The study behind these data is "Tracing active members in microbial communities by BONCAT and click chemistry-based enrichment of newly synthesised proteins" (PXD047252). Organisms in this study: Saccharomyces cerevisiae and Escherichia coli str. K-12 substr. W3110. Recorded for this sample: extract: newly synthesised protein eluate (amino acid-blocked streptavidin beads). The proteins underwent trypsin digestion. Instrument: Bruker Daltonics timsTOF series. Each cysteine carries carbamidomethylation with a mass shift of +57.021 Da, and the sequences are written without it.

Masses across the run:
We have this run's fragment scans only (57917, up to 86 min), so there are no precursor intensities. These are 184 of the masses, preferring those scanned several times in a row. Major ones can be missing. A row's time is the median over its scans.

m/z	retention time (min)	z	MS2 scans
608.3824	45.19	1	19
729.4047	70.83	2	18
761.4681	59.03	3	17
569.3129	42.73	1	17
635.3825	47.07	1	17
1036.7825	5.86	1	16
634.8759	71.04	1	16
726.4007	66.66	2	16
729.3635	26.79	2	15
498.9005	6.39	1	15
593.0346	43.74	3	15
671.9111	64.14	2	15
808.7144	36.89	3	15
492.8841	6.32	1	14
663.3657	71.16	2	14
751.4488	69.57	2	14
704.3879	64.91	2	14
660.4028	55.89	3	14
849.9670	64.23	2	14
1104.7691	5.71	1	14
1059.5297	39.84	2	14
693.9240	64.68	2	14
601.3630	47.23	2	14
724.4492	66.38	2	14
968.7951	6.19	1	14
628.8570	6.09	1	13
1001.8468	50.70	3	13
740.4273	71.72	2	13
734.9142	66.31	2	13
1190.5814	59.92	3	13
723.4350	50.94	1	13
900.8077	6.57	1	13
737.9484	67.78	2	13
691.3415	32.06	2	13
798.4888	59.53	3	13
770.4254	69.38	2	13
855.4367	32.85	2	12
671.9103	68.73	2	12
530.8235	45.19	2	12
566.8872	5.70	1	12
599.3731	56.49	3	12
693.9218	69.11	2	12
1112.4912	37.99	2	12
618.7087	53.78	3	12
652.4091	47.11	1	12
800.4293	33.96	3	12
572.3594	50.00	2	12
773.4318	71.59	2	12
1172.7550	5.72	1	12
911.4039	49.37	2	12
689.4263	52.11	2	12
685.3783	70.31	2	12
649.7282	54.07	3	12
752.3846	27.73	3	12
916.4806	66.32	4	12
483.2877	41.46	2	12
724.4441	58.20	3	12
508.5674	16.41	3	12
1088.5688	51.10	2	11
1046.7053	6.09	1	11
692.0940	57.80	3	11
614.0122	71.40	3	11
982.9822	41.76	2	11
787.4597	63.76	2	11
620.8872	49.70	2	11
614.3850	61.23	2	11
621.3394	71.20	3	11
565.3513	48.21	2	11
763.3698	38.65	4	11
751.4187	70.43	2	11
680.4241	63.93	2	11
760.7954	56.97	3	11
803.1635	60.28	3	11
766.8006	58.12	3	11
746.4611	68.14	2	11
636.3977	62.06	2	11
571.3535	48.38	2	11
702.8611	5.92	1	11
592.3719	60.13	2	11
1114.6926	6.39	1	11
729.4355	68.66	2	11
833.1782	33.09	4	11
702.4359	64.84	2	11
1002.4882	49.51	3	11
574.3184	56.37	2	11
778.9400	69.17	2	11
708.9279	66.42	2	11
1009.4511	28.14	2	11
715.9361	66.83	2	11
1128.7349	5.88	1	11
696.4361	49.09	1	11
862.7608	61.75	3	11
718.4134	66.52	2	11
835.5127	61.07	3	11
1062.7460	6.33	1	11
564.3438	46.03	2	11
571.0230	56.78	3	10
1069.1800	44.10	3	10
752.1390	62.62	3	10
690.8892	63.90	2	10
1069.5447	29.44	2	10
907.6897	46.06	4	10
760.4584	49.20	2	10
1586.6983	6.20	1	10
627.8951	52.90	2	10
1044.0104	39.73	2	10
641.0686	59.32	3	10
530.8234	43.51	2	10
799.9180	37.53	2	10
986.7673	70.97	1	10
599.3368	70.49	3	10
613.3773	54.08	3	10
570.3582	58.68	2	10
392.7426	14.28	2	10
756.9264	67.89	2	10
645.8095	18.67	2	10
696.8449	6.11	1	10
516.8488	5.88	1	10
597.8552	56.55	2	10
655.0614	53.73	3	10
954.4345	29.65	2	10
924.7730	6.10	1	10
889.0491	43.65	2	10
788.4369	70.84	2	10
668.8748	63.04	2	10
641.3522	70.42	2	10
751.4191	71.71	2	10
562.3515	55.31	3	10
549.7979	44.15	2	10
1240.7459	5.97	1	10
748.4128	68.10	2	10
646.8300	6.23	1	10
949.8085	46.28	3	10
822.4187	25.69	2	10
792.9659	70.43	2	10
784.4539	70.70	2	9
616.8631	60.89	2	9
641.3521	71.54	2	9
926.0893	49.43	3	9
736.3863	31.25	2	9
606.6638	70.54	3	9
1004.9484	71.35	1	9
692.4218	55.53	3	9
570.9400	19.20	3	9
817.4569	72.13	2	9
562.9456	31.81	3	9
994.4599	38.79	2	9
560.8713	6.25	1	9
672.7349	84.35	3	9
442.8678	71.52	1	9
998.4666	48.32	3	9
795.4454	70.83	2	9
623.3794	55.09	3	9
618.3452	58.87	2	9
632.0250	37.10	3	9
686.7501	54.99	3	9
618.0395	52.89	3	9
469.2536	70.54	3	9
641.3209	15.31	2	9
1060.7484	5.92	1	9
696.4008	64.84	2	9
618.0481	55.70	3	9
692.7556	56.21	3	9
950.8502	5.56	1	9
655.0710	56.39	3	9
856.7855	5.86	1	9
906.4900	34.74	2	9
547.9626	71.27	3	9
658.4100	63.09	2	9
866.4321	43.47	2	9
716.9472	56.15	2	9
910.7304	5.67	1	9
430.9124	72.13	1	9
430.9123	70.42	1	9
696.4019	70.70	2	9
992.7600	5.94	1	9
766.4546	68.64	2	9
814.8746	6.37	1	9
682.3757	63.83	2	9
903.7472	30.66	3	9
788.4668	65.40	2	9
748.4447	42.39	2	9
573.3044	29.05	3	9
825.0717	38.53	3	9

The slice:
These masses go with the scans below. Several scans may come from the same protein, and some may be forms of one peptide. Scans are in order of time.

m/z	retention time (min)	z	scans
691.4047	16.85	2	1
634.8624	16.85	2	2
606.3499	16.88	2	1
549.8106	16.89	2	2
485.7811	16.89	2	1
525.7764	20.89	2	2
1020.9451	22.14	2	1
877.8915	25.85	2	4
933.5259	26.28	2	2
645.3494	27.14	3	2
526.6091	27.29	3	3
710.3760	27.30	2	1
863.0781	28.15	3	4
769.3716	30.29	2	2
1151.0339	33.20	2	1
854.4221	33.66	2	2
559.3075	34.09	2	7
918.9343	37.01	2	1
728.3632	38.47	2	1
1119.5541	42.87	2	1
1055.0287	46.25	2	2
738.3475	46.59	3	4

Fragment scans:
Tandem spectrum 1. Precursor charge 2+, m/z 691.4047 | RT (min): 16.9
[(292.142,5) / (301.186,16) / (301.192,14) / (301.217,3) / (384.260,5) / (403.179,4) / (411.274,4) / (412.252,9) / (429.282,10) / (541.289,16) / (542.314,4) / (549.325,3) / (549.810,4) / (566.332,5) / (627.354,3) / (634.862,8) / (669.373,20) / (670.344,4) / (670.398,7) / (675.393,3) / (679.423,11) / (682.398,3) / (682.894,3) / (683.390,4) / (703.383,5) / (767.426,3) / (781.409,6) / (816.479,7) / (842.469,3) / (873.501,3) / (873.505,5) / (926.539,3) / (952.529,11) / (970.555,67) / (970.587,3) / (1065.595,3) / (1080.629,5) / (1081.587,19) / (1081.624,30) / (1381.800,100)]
Suggested sequence: IGIQPGHIHKPGK (99%)
Protein: Succinate--CoA ligase [ADP-forming] subunit alpha (sucD, P0AGF1)
Ions assigned: 1381.800 = precursor, 970.555 = y9, 1081.624 = b10, 1081.587 = y10-NH3, 301.186 = y3, 679.423 = y6, 429.282 = y4, 412.252 = b4, 634.862 = y12^2, 816.479 = b8, 566.332 = b6, 703.383 = b7, 292.142 = int. PGH, 384.260 = a4, 873.505 = y8, 549.810 = y10^2, 683.390 = precursor-NH3^2+i, 675.393 = a7, 682.894 = precursor-NH3^2, 682.398 = precursor-H2O^2

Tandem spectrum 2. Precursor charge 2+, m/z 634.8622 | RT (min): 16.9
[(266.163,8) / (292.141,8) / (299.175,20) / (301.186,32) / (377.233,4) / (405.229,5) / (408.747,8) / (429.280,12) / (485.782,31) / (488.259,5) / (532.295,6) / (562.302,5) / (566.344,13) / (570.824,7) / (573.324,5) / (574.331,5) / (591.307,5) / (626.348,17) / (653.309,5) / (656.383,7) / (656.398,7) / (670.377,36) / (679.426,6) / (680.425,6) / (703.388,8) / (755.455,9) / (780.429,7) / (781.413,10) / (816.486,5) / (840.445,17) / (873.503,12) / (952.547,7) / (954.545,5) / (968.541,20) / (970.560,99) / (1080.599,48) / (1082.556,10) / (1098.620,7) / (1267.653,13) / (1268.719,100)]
Against scan 1, this peptide measures about 113.09 Da lighter. Recurring here: scan 1's y3, y4, y6, y8 and y9. Moved by the same mass: that scan's b4 to 299.175 (b3 here), b8 to 703.388 (b7 here), b10 to 968.541 (b9 here).
Suggested sequence: GIQPGHIHKPGK (99%)
Protein: Succinate--CoA ligase [ADP-forming] subunit alpha (sucD, P0AGF1)
Ions assigned: 1268.719 = precursor, 970.560 = y9, 670.377 = int. PGHIHK, 301.186 = y3, 485.782 = y9^2, 968.541 = b9, 299.175 = b3, 626.348 = precursor-NH3^2, 840.445 = b8, 566.344 = y5, 873.503 = y8, 429.280 = y4, 266.163 = int. HK, 292.141 = int. PGH, 703.388 = b7, 408.747 = y7^2, 1098.620 = y10, 679.426 = y6, 816.486 = y7

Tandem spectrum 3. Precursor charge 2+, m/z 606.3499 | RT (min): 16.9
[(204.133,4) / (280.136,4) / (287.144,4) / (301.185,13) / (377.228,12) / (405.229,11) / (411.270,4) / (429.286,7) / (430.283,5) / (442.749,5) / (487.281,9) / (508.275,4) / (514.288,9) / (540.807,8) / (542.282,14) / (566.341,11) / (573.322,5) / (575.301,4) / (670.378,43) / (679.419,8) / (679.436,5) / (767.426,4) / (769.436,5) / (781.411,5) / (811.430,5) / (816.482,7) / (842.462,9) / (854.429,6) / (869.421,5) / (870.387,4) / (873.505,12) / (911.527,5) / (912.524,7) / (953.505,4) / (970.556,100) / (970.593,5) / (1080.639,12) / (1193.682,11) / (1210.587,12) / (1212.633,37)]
Relative to scan 2, this peptide measures about 57.02 Da lighter. The peaks in common include that scan's y3, y4, y5, y6, y7, y8 and y9. Shifted by that mass: scan 2's b9 to 911.527 (b8 here).
Suggested sequence: IQPGHIHKPGK (99%)
Protein: Succinate--CoA ligase [ADP-forming] subunit alpha (sucD, P0AGF1)
Ions assigned: 970.556 = y9, 670.378 = int. PGHIHK, 542.282 = int. PGHIH, 301.185 = y3, 873.505 = y8, 566.341 = y5, 679.419 = y6, 429.286 = y4, 816.482 = y7, 911.527 = b8, 411.270 = y4-H2O, 204.133 = y2

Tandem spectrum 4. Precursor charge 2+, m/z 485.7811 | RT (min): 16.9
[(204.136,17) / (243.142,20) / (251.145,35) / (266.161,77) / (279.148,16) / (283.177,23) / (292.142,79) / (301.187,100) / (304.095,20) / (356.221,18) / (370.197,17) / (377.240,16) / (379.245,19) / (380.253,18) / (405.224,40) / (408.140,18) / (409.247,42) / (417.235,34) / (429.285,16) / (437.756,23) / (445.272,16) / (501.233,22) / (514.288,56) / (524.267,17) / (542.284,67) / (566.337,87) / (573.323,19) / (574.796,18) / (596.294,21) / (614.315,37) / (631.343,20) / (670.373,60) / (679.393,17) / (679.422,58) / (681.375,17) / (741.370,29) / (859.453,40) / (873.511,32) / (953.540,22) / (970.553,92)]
Compared with scan 3, this peptide measures about 241.14 Da lighter. The peaks in common include that scan's y2, y3, y4, y5, y6 and y8. Moved by the same mass: scan 3's b8 to 670.373 (b6 here).
Suggested sequence: PGHIHKPGK (99%)
Protein: Succinate--CoA ligase [ADP-forming] subunit alpha (sucD, P0AGF1)
Ions assigned: 301.187 = y3, 970.553 = precursor, 566.337 = y5, 292.142 = b3, 266.161 = int. HK, 542.284 = b5, 670.373 = b6, 679.422 = y6, 514.288 = a5, 405.224 = b4, 873.511 = y8, 283.177 = y3-H2O, 379.245 = int. IHK, 524.267 = b5-H2O, 204.136 = y2, 429.285 = y4

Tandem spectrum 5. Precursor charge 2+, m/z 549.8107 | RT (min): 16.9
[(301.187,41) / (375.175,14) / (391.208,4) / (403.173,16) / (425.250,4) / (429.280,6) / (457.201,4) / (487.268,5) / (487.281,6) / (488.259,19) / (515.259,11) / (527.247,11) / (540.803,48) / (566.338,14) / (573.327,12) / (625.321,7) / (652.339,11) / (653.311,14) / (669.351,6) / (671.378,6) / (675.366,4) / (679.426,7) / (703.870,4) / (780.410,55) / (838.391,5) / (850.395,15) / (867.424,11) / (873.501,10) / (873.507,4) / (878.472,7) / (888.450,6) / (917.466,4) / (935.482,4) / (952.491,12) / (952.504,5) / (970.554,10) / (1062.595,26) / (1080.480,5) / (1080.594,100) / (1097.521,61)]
Relative to scan 3, this peptide measures about 113.08 Da lighter. Recurring here: scan 3's y3, y4, y5, y6, y8 and y9.
Suggested sequence: QPGHIHKPGK (99%)
Protein: Succinate--CoA ligase [ADP-forming] subunit alpha (sucD, P0AGF1)
Ions assigned: 540.803 = precursor-H2O^2, 301.187 = y3, 403.173 = b4-NH3, 566.338 = y5, 653.311 = b6-NH3, 652.339 = b6-H2O, 970.554 = y9, 679.426 = y6, 878.472 = b8-NH3, 429.280 = y4, 952.504 = b9, 873.507 = y8, 935.482 = b9-NH3, 391.208 = b7-NH3^2

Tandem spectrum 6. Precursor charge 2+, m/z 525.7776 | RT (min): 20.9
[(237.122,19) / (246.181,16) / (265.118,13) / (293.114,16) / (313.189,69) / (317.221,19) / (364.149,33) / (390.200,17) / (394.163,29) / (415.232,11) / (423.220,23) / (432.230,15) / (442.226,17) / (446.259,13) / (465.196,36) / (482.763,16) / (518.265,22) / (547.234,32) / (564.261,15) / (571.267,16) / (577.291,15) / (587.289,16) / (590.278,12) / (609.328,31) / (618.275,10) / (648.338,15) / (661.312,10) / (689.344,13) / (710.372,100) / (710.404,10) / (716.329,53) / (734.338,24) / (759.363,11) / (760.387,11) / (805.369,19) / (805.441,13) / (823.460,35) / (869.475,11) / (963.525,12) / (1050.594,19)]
Suggested sequence: SGT[-18.0106]LTYEAVK (60%); else S[-18.0106]GTLTYEAVK (30%)
Positional isomers that this scan does not fully resolve.
Protein: Succinate--CoA ligase [ADP-forming] subunit alpha (sucD, P0AGF1)
Ions assigned (first sequence): 710.372 = y6, 716.329 = b7-H2O, 465.196 = int. TYEA, 823.460 = y7, 364.149 = int. YEA, 609.328 = y5, 394.163 = int. TYE, 734.338 = b7, 317.221 = y3, 237.122 = int. TY-CO, 805.369 = b8, 442.226 = b5, 587.289 = b6-H2O, 293.114 = int. YE, 246.181 = y2, 805.441 = y7-H2O, 446.259 = y4, 265.118 = int. TY, 963.525 = y9

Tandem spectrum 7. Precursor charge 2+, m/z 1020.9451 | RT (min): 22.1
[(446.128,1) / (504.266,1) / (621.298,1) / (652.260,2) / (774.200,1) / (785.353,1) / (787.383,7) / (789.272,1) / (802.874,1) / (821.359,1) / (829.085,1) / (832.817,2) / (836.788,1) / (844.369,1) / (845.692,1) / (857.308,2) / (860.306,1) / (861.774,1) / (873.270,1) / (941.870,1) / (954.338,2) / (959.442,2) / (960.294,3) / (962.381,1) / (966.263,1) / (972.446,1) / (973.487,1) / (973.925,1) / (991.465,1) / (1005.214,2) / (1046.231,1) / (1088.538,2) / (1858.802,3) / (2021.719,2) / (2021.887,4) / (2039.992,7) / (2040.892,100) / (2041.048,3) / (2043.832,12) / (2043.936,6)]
Suggested sequence: GHDVQDADDTSIPADVEEK (60%)
Protein: L-fucose isomerase (fucI, Q8X6R5), if the peptide is right
Ions assigned: 2040.892 = precursor, 787.383 = y7, 1088.538 = y10, 652.260 = b6, 504.266 = y4

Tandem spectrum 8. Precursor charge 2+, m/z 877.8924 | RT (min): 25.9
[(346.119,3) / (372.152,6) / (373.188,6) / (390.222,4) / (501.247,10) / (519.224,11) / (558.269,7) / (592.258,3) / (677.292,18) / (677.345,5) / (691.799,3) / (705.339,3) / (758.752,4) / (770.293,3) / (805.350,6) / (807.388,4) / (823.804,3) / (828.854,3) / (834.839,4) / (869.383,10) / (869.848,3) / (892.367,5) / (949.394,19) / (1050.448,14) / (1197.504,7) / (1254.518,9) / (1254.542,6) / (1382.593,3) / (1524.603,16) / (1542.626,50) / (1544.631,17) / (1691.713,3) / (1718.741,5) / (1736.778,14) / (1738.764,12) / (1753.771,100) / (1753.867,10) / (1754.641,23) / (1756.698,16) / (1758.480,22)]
Suggested sequence: VICQGFTGSQGTFHSE (99%)
Protein: Succinate--CoA ligase [ADP-forming] subunit alpha (sucD, P0AGF1)
Ions assigned: 1542.626 = y14, 949.394 = y9, 677.292 = y6, 1524.603 = y14-H2O, 1050.448 = y10, 519.224 = y4, 869.383 = precursor-NH3^2, 501.247 = b4, 558.269 = b5, 1197.504 = y11, 805.350 = y7, 372.152 = y3, 1254.542 = y12, 373.188 = b3, 892.367 = y8, 677.345 = a6, 346.119 = int. CQG, 705.339 = b6, 1382.593 = y13, 691.799 = y13^2

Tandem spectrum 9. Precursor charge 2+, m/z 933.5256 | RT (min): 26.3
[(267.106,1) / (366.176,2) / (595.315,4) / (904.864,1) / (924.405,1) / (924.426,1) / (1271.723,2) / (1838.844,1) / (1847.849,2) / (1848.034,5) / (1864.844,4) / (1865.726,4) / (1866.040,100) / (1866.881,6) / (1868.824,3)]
Suggested sequence: EHVTKPVVGYIAGVTAPK (60%)
Protein: Succinate--CoA ligase [ADP-forming] subunit alpha (sucD, P0AGF1), if the peptide is right
Ions assigned: 1866.040 = precursor, 595.315 = b5, 1271.723 = y13, 366.176 = b3, 267.106 = b2

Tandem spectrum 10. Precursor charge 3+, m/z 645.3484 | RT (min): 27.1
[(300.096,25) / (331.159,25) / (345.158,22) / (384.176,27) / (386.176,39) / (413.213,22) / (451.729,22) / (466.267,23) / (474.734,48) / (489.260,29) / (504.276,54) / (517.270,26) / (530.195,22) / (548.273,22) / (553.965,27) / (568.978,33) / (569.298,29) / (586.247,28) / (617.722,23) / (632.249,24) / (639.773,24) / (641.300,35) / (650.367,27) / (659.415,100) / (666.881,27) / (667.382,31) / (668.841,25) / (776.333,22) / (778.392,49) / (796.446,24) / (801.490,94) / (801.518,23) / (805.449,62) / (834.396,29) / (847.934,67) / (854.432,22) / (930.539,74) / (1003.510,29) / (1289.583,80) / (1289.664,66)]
Suggested sequence: GTADEKFAALEAAGVKTVR (60%)
Protein: Succinate--CoA ligase [ADP-forming] subunit alpha (sucD, P0AGF1), if the peptide is right
Ions assigned: 659.415 = y6, 801.490 = y8, 930.539 = y9, 568.978 = y16^3, 667.382 = y13^2+i, 666.881 = y13^2

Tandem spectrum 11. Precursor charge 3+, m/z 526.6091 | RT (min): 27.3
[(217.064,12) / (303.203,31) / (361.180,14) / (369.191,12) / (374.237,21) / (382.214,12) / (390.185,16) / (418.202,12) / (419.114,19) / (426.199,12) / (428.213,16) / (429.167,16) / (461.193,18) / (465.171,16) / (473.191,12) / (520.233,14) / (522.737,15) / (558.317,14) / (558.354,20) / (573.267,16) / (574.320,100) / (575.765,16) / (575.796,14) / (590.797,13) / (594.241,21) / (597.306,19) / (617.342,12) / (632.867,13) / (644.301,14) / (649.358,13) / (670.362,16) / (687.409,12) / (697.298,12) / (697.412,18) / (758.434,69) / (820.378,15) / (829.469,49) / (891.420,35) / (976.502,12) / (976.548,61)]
Suggested sequence: GTADEKFAALEAAGVK (99%)
Protein: Succinate--CoA ligase [ADP-forming] subunit alpha (sucD, P0AGF1)
Ions assigned: 574.320 = y6, 758.434 = y8, 976.548 = y10, 829.469 = y9, 891.420 = b9, 303.203 = y3, 374.237 = y4, 820.378 = b8, 687.409 = y7, 617.342 = y12^2

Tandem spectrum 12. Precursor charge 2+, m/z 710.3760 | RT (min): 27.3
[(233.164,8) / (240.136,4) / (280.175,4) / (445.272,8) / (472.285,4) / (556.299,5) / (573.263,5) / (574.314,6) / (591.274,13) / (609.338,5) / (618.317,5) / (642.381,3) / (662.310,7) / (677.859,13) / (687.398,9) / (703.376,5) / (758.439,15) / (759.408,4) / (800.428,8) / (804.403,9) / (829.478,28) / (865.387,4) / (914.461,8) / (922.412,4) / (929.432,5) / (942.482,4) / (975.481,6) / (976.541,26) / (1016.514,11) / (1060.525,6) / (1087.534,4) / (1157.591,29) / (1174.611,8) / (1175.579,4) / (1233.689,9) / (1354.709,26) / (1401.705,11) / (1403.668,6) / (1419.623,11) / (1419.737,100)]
Relative to scan 11, this peptide measures about 158.07 Da lighter. The peaks in common include scan 11's y6, y7, y8, y9 and y10. Moved by the same mass: scan 11's b8 to 662.310 (b6 here).
Suggested sequence: ADEKFAALEAAGVK (99%)
Protein: Succinate--CoA ligase [ADP-forming] subunit alpha (sucD, P0AGF1)
Ions assigned: 1419.737 = precursor, 829.478 = y9, 976.541 = y10, 758.439 = y8, 591.274 = b5, 687.398 = y7, 1233.689 = y12, 445.272 = y5, 662.310 = b6, 975.481 = b9, 574.314 = y6, 556.299 = y6-H2O, 573.263 = b5-H2O

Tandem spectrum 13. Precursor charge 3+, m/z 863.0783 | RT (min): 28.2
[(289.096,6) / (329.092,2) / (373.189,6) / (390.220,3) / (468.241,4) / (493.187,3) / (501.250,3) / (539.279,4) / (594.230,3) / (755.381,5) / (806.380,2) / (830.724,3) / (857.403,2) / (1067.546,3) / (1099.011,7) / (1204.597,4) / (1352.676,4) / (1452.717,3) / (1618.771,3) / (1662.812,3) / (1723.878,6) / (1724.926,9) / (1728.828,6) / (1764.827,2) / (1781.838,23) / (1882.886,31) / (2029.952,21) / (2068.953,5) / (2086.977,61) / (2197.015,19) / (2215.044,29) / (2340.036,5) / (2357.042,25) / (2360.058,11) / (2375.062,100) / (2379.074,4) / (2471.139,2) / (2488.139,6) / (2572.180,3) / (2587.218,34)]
Relative to scan 8, the neutral mass is about 832.44 Da heavier. The peaks in common include scan 8's b3 and b4. Shifted by that mass: that scan's y3 to 1204.597 (y11 here), y9 to 1781.838 (y17 here), y10 to 1882.886 (y18 here), y11 to 2029.952 (y19 here), y12 to 2086.977 (y20 here).
Suggested sequence: VICQGFTGSQGTFHSEQAIAYGTK (99%)
Protein: Succinate--CoA ligase [ADP-forming] subunit alpha (sucD, P0AGF1)
Ions assigned: 2375.062 = y22, 2086.977 = y20, 2587.218 = precursor, 1882.886 = y18, 2215.044 = y21, 2357.042 = y22-H2O, 1781.838 = y17, 2029.952 = y19, 2197.015 = y21-H2O, 1099.011 = y21-H2O^2, 373.189 = b3, 2488.139 = y23, 289.096 = int. CQ, 755.381 = y14^2, 2340.036 = b22, 2068.953 = y20-H2O, 539.279 = y5, 468.241 = y4, 1204.597 = y11, 501.250 = b4, 493.187 = int. CQGF, 1067.546 = y10, 1452.717 = y13, 806.380 = b7, 1764.827 = y17-NH3, 2471.139 = y23-NH3, 857.403 = precursor-NH3^3

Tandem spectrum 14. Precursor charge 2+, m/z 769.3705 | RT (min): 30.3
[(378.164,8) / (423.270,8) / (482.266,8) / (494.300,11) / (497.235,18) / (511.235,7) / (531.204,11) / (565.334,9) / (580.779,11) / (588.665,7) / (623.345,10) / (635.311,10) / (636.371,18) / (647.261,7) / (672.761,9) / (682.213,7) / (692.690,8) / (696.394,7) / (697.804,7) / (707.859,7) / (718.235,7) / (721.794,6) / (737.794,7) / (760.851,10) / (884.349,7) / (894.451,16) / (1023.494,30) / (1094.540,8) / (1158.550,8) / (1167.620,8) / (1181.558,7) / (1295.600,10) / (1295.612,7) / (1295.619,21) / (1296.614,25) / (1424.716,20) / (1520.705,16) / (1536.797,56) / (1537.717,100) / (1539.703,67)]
Suggested sequence: EIGGSAEEEAAAYIK (99%)
Protein: Succinate--CoA ligase [ADP-forming] subunit alpha (sucD, P0AGF1)
Ions assigned: 1023.494 = y9, 497.235 = b6-H2O, 636.371 = y6, 894.451 = y8, 494.300 = y4, 760.851 = precursor-NH3^2, 565.334 = y5, 1094.540 = y10, 1181.558 = y11, 1295.612 = y13, 884.349 = b9-H2O

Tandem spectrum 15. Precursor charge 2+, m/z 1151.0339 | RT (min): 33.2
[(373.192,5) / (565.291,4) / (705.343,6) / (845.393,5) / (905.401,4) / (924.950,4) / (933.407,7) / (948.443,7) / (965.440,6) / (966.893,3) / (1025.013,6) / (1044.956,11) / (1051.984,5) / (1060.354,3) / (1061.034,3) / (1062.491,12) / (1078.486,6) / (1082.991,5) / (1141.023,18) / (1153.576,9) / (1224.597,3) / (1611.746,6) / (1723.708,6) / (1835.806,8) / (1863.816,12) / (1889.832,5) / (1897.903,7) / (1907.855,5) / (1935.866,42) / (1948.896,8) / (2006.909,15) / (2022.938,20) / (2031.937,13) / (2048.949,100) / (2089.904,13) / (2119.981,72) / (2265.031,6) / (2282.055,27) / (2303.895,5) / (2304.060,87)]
Suggested sequence: VICQGFTGSQGTFHSEQAIAY (90%)
Protein: Succinate--CoA ligase [ADP-forming] subunit alpha (sucD, P0AGF1)
Ions assigned: 2048.949 = b19, 2119.981 = b20, 1935.866 = b18, 2031.937 = b19-NH3, 1044.956 = y19^2, 933.407 = b9-NH3, 1078.486 = b10, 705.343 = b6, 845.393 = b8-H2O, 1051.984 = b20-NH3^2, 373.192 = b3, 565.291 = y5

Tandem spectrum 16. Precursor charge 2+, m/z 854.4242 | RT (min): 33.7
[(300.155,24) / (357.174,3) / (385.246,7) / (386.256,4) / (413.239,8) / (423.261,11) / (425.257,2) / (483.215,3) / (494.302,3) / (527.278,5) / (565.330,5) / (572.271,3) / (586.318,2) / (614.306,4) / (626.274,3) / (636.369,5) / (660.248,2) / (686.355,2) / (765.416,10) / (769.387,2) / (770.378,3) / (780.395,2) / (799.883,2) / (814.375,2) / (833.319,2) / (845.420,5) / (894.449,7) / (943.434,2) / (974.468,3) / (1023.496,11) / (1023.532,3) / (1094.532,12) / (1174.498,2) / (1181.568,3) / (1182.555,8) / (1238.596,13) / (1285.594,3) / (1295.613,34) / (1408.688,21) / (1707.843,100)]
Compared with scan 14, the neutral mass is about 170.11 Da heavier. The peaks in common include that scan's y4, y5, y6, y8, y9, y10, y11 and y13.
Suggested sequence: IGEIGGSAEEEAAAYIK (99%)
Protein: Succinate--CoA ligase [ADP-forming] subunit alpha (sucD, P0AGF1)
Ions assigned: 1707.843 = precursor, 1295.613 = y13, 300.155 = b3, 1408.688 = y14, 1238.596 = y12, 1094.532 = y10, 1023.496 = y9, 423.261 = y3, 765.416 = y7, 413.239 = b4, 894.449 = y8, 385.246 = a4, 565.330 = y5, 527.278 = b6, 845.420 = precursor-H2O^2, 636.369 = y6, 614.306 = b7, 357.174 = int. GEIG, 1181.568 = y11, 494.302 = y4, 1285.594 = b14, 943.434 = b10, 586.318 = a7, 769.387 = y15^2

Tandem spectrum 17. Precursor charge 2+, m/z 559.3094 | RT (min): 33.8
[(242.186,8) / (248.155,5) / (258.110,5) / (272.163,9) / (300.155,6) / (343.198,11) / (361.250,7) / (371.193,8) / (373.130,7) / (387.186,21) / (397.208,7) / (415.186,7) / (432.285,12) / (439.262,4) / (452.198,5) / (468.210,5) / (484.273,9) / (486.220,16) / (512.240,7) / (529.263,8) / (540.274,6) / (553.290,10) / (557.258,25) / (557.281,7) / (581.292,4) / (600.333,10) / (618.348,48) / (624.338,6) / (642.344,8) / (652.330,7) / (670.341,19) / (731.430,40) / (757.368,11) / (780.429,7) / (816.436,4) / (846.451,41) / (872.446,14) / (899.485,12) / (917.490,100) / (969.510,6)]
Suggested sequence: SLADIGEALKT (99%)
Protein: Succinate--CoA ligase [ADP-forming] subunit alpha (sucD, P0AGF1)
Ions assigned: 917.490 = y9, 618.348 = y6, 846.451 = y8, 731.430 = y7, 387.186 = b4, 899.485 = y9-H2O, 432.285 = y4, 757.368 = b8, 600.333 = y6-H2O, 272.163 = b3, 371.193 = int. IGEA, 242.186 = int. LK, 361.250 = y3, 415.186 = int. DIGE, 300.155 = int. LAD, 258.110 = int. GEA

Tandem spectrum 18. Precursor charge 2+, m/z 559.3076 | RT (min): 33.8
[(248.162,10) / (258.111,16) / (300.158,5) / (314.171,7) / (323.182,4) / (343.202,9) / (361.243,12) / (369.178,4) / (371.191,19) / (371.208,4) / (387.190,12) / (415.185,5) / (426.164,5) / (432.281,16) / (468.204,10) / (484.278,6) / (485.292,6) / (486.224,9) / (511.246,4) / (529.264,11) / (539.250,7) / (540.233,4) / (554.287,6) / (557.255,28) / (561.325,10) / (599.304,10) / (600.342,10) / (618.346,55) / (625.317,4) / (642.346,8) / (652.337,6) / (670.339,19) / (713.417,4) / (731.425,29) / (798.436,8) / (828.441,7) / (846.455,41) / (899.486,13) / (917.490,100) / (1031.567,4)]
The same precursor as scan 17 and at about the same time. Recurring here: that scan's b4, y3, y4, y6, y7, y8 and y9.
Suggested sequence: SLADIGEALKT (99%)
Protein: Succinate--CoA ligase [ADP-forming] subunit alpha (sucD, P0AGF1)
Ions assigned: 917.490 = y9, 618.346 = y6, 846.455 = y8, 731.425 = y7, 371.191 = int. IGEA, 258.111 = int. GEA, 432.281 = y4, 899.486 = y9-H2O, 361.243 = y3, 387.190 = b4, 561.325 = y5, 600.342 = y6-H2O, 248.162 = y2, 828.441 = y8-H2O, 314.171 = int. EAL, 415.185 = int. DIGE, 369.178 = b4-H2O, 713.417 = y7-H2O

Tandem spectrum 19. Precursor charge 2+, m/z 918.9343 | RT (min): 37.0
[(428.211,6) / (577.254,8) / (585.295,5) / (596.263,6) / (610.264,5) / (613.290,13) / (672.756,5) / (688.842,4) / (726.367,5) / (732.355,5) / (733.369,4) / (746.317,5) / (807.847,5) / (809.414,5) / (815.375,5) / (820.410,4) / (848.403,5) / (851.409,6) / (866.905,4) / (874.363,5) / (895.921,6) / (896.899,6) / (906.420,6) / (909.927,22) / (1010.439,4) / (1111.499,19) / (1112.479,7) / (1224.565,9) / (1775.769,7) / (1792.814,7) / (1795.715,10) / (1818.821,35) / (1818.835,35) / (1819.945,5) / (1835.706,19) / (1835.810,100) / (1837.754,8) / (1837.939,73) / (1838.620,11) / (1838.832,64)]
Suggested sequence: GQDAAGIITIDAN[+0.9840]NCFR (60%); else GQDAAGIITIDANN[+0.9840]CFR (10%)
Positional isomers that this scan does not fully resolve.
Protein: Amidophosphoribosyltransferase (purF, P0AG16), if the peptide is right
Ions assigned (first sequence): 909.927 = precursor-H2O^2, 1111.499 = y9, 613.290 = b7, 1224.565 = y10, 596.263 = y4, 809.414 = b9-H2O, 726.367 = b8, 1010.439 = y8, 688.842 = y12-H2O^2, 733.369 = y13^2

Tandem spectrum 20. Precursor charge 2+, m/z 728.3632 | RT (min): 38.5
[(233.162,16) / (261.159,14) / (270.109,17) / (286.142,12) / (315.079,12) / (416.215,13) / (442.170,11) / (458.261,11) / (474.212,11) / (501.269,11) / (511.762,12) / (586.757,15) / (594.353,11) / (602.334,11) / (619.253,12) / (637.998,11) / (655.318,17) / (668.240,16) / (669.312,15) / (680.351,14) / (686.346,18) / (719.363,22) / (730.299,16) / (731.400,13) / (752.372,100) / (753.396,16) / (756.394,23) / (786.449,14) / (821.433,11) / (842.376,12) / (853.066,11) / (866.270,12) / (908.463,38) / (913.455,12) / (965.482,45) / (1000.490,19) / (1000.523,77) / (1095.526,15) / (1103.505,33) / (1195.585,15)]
Suggested sequence: FLTEGGVPFTMTR (90%)
Protein: L-fucose isomerase (fucI, Q8X6R5)
Ions assigned: 752.372 = y6, 965.482 = y9, 908.463 = y8, 719.363 = precursor-H2O^2, 686.346 = b7-H2O, 655.318 = y5, 233.162 = a2, 261.159 = b2

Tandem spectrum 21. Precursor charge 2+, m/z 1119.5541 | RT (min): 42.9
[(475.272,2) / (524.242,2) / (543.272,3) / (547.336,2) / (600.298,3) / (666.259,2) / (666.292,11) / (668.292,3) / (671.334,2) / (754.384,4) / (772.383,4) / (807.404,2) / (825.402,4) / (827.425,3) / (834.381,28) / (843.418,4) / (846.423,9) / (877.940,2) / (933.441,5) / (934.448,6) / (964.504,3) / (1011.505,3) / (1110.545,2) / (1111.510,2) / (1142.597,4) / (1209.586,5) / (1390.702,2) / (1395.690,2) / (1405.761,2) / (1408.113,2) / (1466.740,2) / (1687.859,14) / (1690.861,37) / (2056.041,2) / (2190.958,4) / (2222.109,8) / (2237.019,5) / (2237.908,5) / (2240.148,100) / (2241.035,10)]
Suggested sequence: EAVAATGATASVIYVPAPFCKD (99%)
Protein: Succinate--CoA ligase [ADP-forming] subunit alpha (sucD, P0AGF1)
Ions assigned: 834.381 = y7, 666.292 = y5, 934.448 = y18^2, 933.441 = y8, 1209.586 = y10, 754.384 = b9-H2O, 843.418 = b10, 825.402 = b10-H2O, 1142.597 = b13, 772.383 = b9, 1011.505 = b12-H2O, 543.272 = b6, 600.298 = b7, 1395.690 = y12, 671.334 = b8, 1466.740 = y13, 1110.545 = precursor-H2O^2

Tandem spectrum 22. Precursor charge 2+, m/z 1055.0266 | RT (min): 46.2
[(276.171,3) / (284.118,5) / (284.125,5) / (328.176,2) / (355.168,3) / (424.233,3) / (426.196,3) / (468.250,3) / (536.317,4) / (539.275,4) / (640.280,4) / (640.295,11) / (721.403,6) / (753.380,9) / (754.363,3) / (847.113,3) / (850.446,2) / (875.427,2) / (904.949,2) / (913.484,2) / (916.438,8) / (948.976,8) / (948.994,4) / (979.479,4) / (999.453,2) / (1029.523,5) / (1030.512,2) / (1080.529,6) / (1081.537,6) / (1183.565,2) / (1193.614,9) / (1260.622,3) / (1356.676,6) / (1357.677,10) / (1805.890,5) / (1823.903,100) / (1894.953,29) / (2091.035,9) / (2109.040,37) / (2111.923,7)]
Suggested sequence: DVAPGEAIYITEEGQLFTR (99%)
Protein: Amidophosphoribosyltransferase (purF, P0AG16)
Ions assigned: 1823.903 = y16, 2109.040 = precursor, 1894.953 = y17, 640.295 = b7, 1357.677 = y11+i, 1193.614 = y10, 753.380 = b8, 916.438 = b9, 1356.676 = y11, 721.403 = y6, 1081.537 = y9+i, 1080.529 = y9, 1805.890 = y16-H2O, 1029.523 = b10, 284.125 = int. PGE, 979.479 = y8, 536.317 = y4, 276.171 = y2, 850.446 = y7

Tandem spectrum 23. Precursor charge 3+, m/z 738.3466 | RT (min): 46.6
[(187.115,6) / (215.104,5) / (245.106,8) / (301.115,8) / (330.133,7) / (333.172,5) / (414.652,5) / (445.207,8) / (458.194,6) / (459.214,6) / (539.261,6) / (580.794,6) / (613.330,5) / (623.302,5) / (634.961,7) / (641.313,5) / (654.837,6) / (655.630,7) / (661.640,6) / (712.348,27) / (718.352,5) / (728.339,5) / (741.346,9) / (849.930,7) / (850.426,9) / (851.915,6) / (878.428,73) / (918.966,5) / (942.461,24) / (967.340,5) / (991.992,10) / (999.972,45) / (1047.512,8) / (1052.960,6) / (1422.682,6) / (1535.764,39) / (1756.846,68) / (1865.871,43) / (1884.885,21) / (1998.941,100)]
Suggested sequence: DVDQGYLDFLDTLRNDDAK (99%)
Protein: Amidophosphoribosyltransferase (purF, P0AG16)
Ions assigned: 1998.941 = y17, 878.428 = y15^2, 999.972 = y17^2, 1865.871 = y16-H2O, 1535.764 = y13, 942.461 = y16^2, 850.426 = y14^2+i, 301.115 = int. DQG, 1047.512 = y9, 849.930 = y14^2, 330.133 = b3, 580.794 = y10^2, 1422.682 = y12, 458.194 = b4, 215.104 = b2, 333.172 = y3, 718.352 = y6

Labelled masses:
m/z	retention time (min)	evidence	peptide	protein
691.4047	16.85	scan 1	IGIQPGHIHKPGK	sucD
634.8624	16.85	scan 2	GIQPGHIHKPGK	sucD
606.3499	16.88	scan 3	IQPGHIHKPGK	sucD
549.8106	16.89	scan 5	QPGHIHKPGK	sucD
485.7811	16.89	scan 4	PGHIHKPGK	sucD
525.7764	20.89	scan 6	SGT[-18.0106]LTYEAVK (site uncertain)	sucD
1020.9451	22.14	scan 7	GHDVQDADDTSIPADVEEK (uncertain)	fucI, if the peptide is right
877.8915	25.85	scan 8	VICQGFTGSQGTFHSE	sucD
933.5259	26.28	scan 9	EHVTKPVVGYIAGVTAPK (uncertain)	sucD, if the peptide is right
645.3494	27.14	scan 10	GTADEKFAALEAAGVKTVR (uncertain)	sucD, if the peptide is right
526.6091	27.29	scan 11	GTADEKFAALEAAGVK	sucD
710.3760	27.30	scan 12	ADEKFAALEAAGVK	sucD
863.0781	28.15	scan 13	VICQGFTGSQGTFHSEQAIAYGTK	sucD
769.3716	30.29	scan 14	EIGGSAEEEAAAYIK	sucD
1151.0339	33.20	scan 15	VICQGFTGSQGTFHSEQAIAY	sucD
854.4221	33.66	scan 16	IGEIGGSAEEEAAAYIK	sucD
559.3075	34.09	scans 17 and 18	SLADIGEALKT	sucD
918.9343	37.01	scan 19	GQDAAGIITIDAN[+0.9840]NCFR (uncertain)	purF, if the peptide is right
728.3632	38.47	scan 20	FLTEGGVPFTMTR	fucI
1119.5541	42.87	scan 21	EAVAATGATASVIYVPAPFCKD	sucD
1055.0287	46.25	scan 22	DVAPGEAIYITEEGQLFTR	purF
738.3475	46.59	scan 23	DVDQGYLDFLDTLRNDDAK	purF

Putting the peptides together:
- Scans 1, 2, 3, 4, 5, 6, 8, 11, 12, 13, 14, 15, 16, 17, 18 and 21: 15 peptides of Succinate--CoA ligase [ADP-forming] subunit alpha (sucD, P0AGF1). These scans cover residues 11-34, 59-80, 135-147, 154-163, 207-223, 257-272 and 276-286 of its 289 residues. Scans 9 and 10 may belong here too.
- Scans 22 and 23: 2 peptides of Amidophosphoribosyltransferase (purF, P0AG16). These scans cover residues 224-242 and 470-488 of its 505 residues. Scan 19 may belong here too.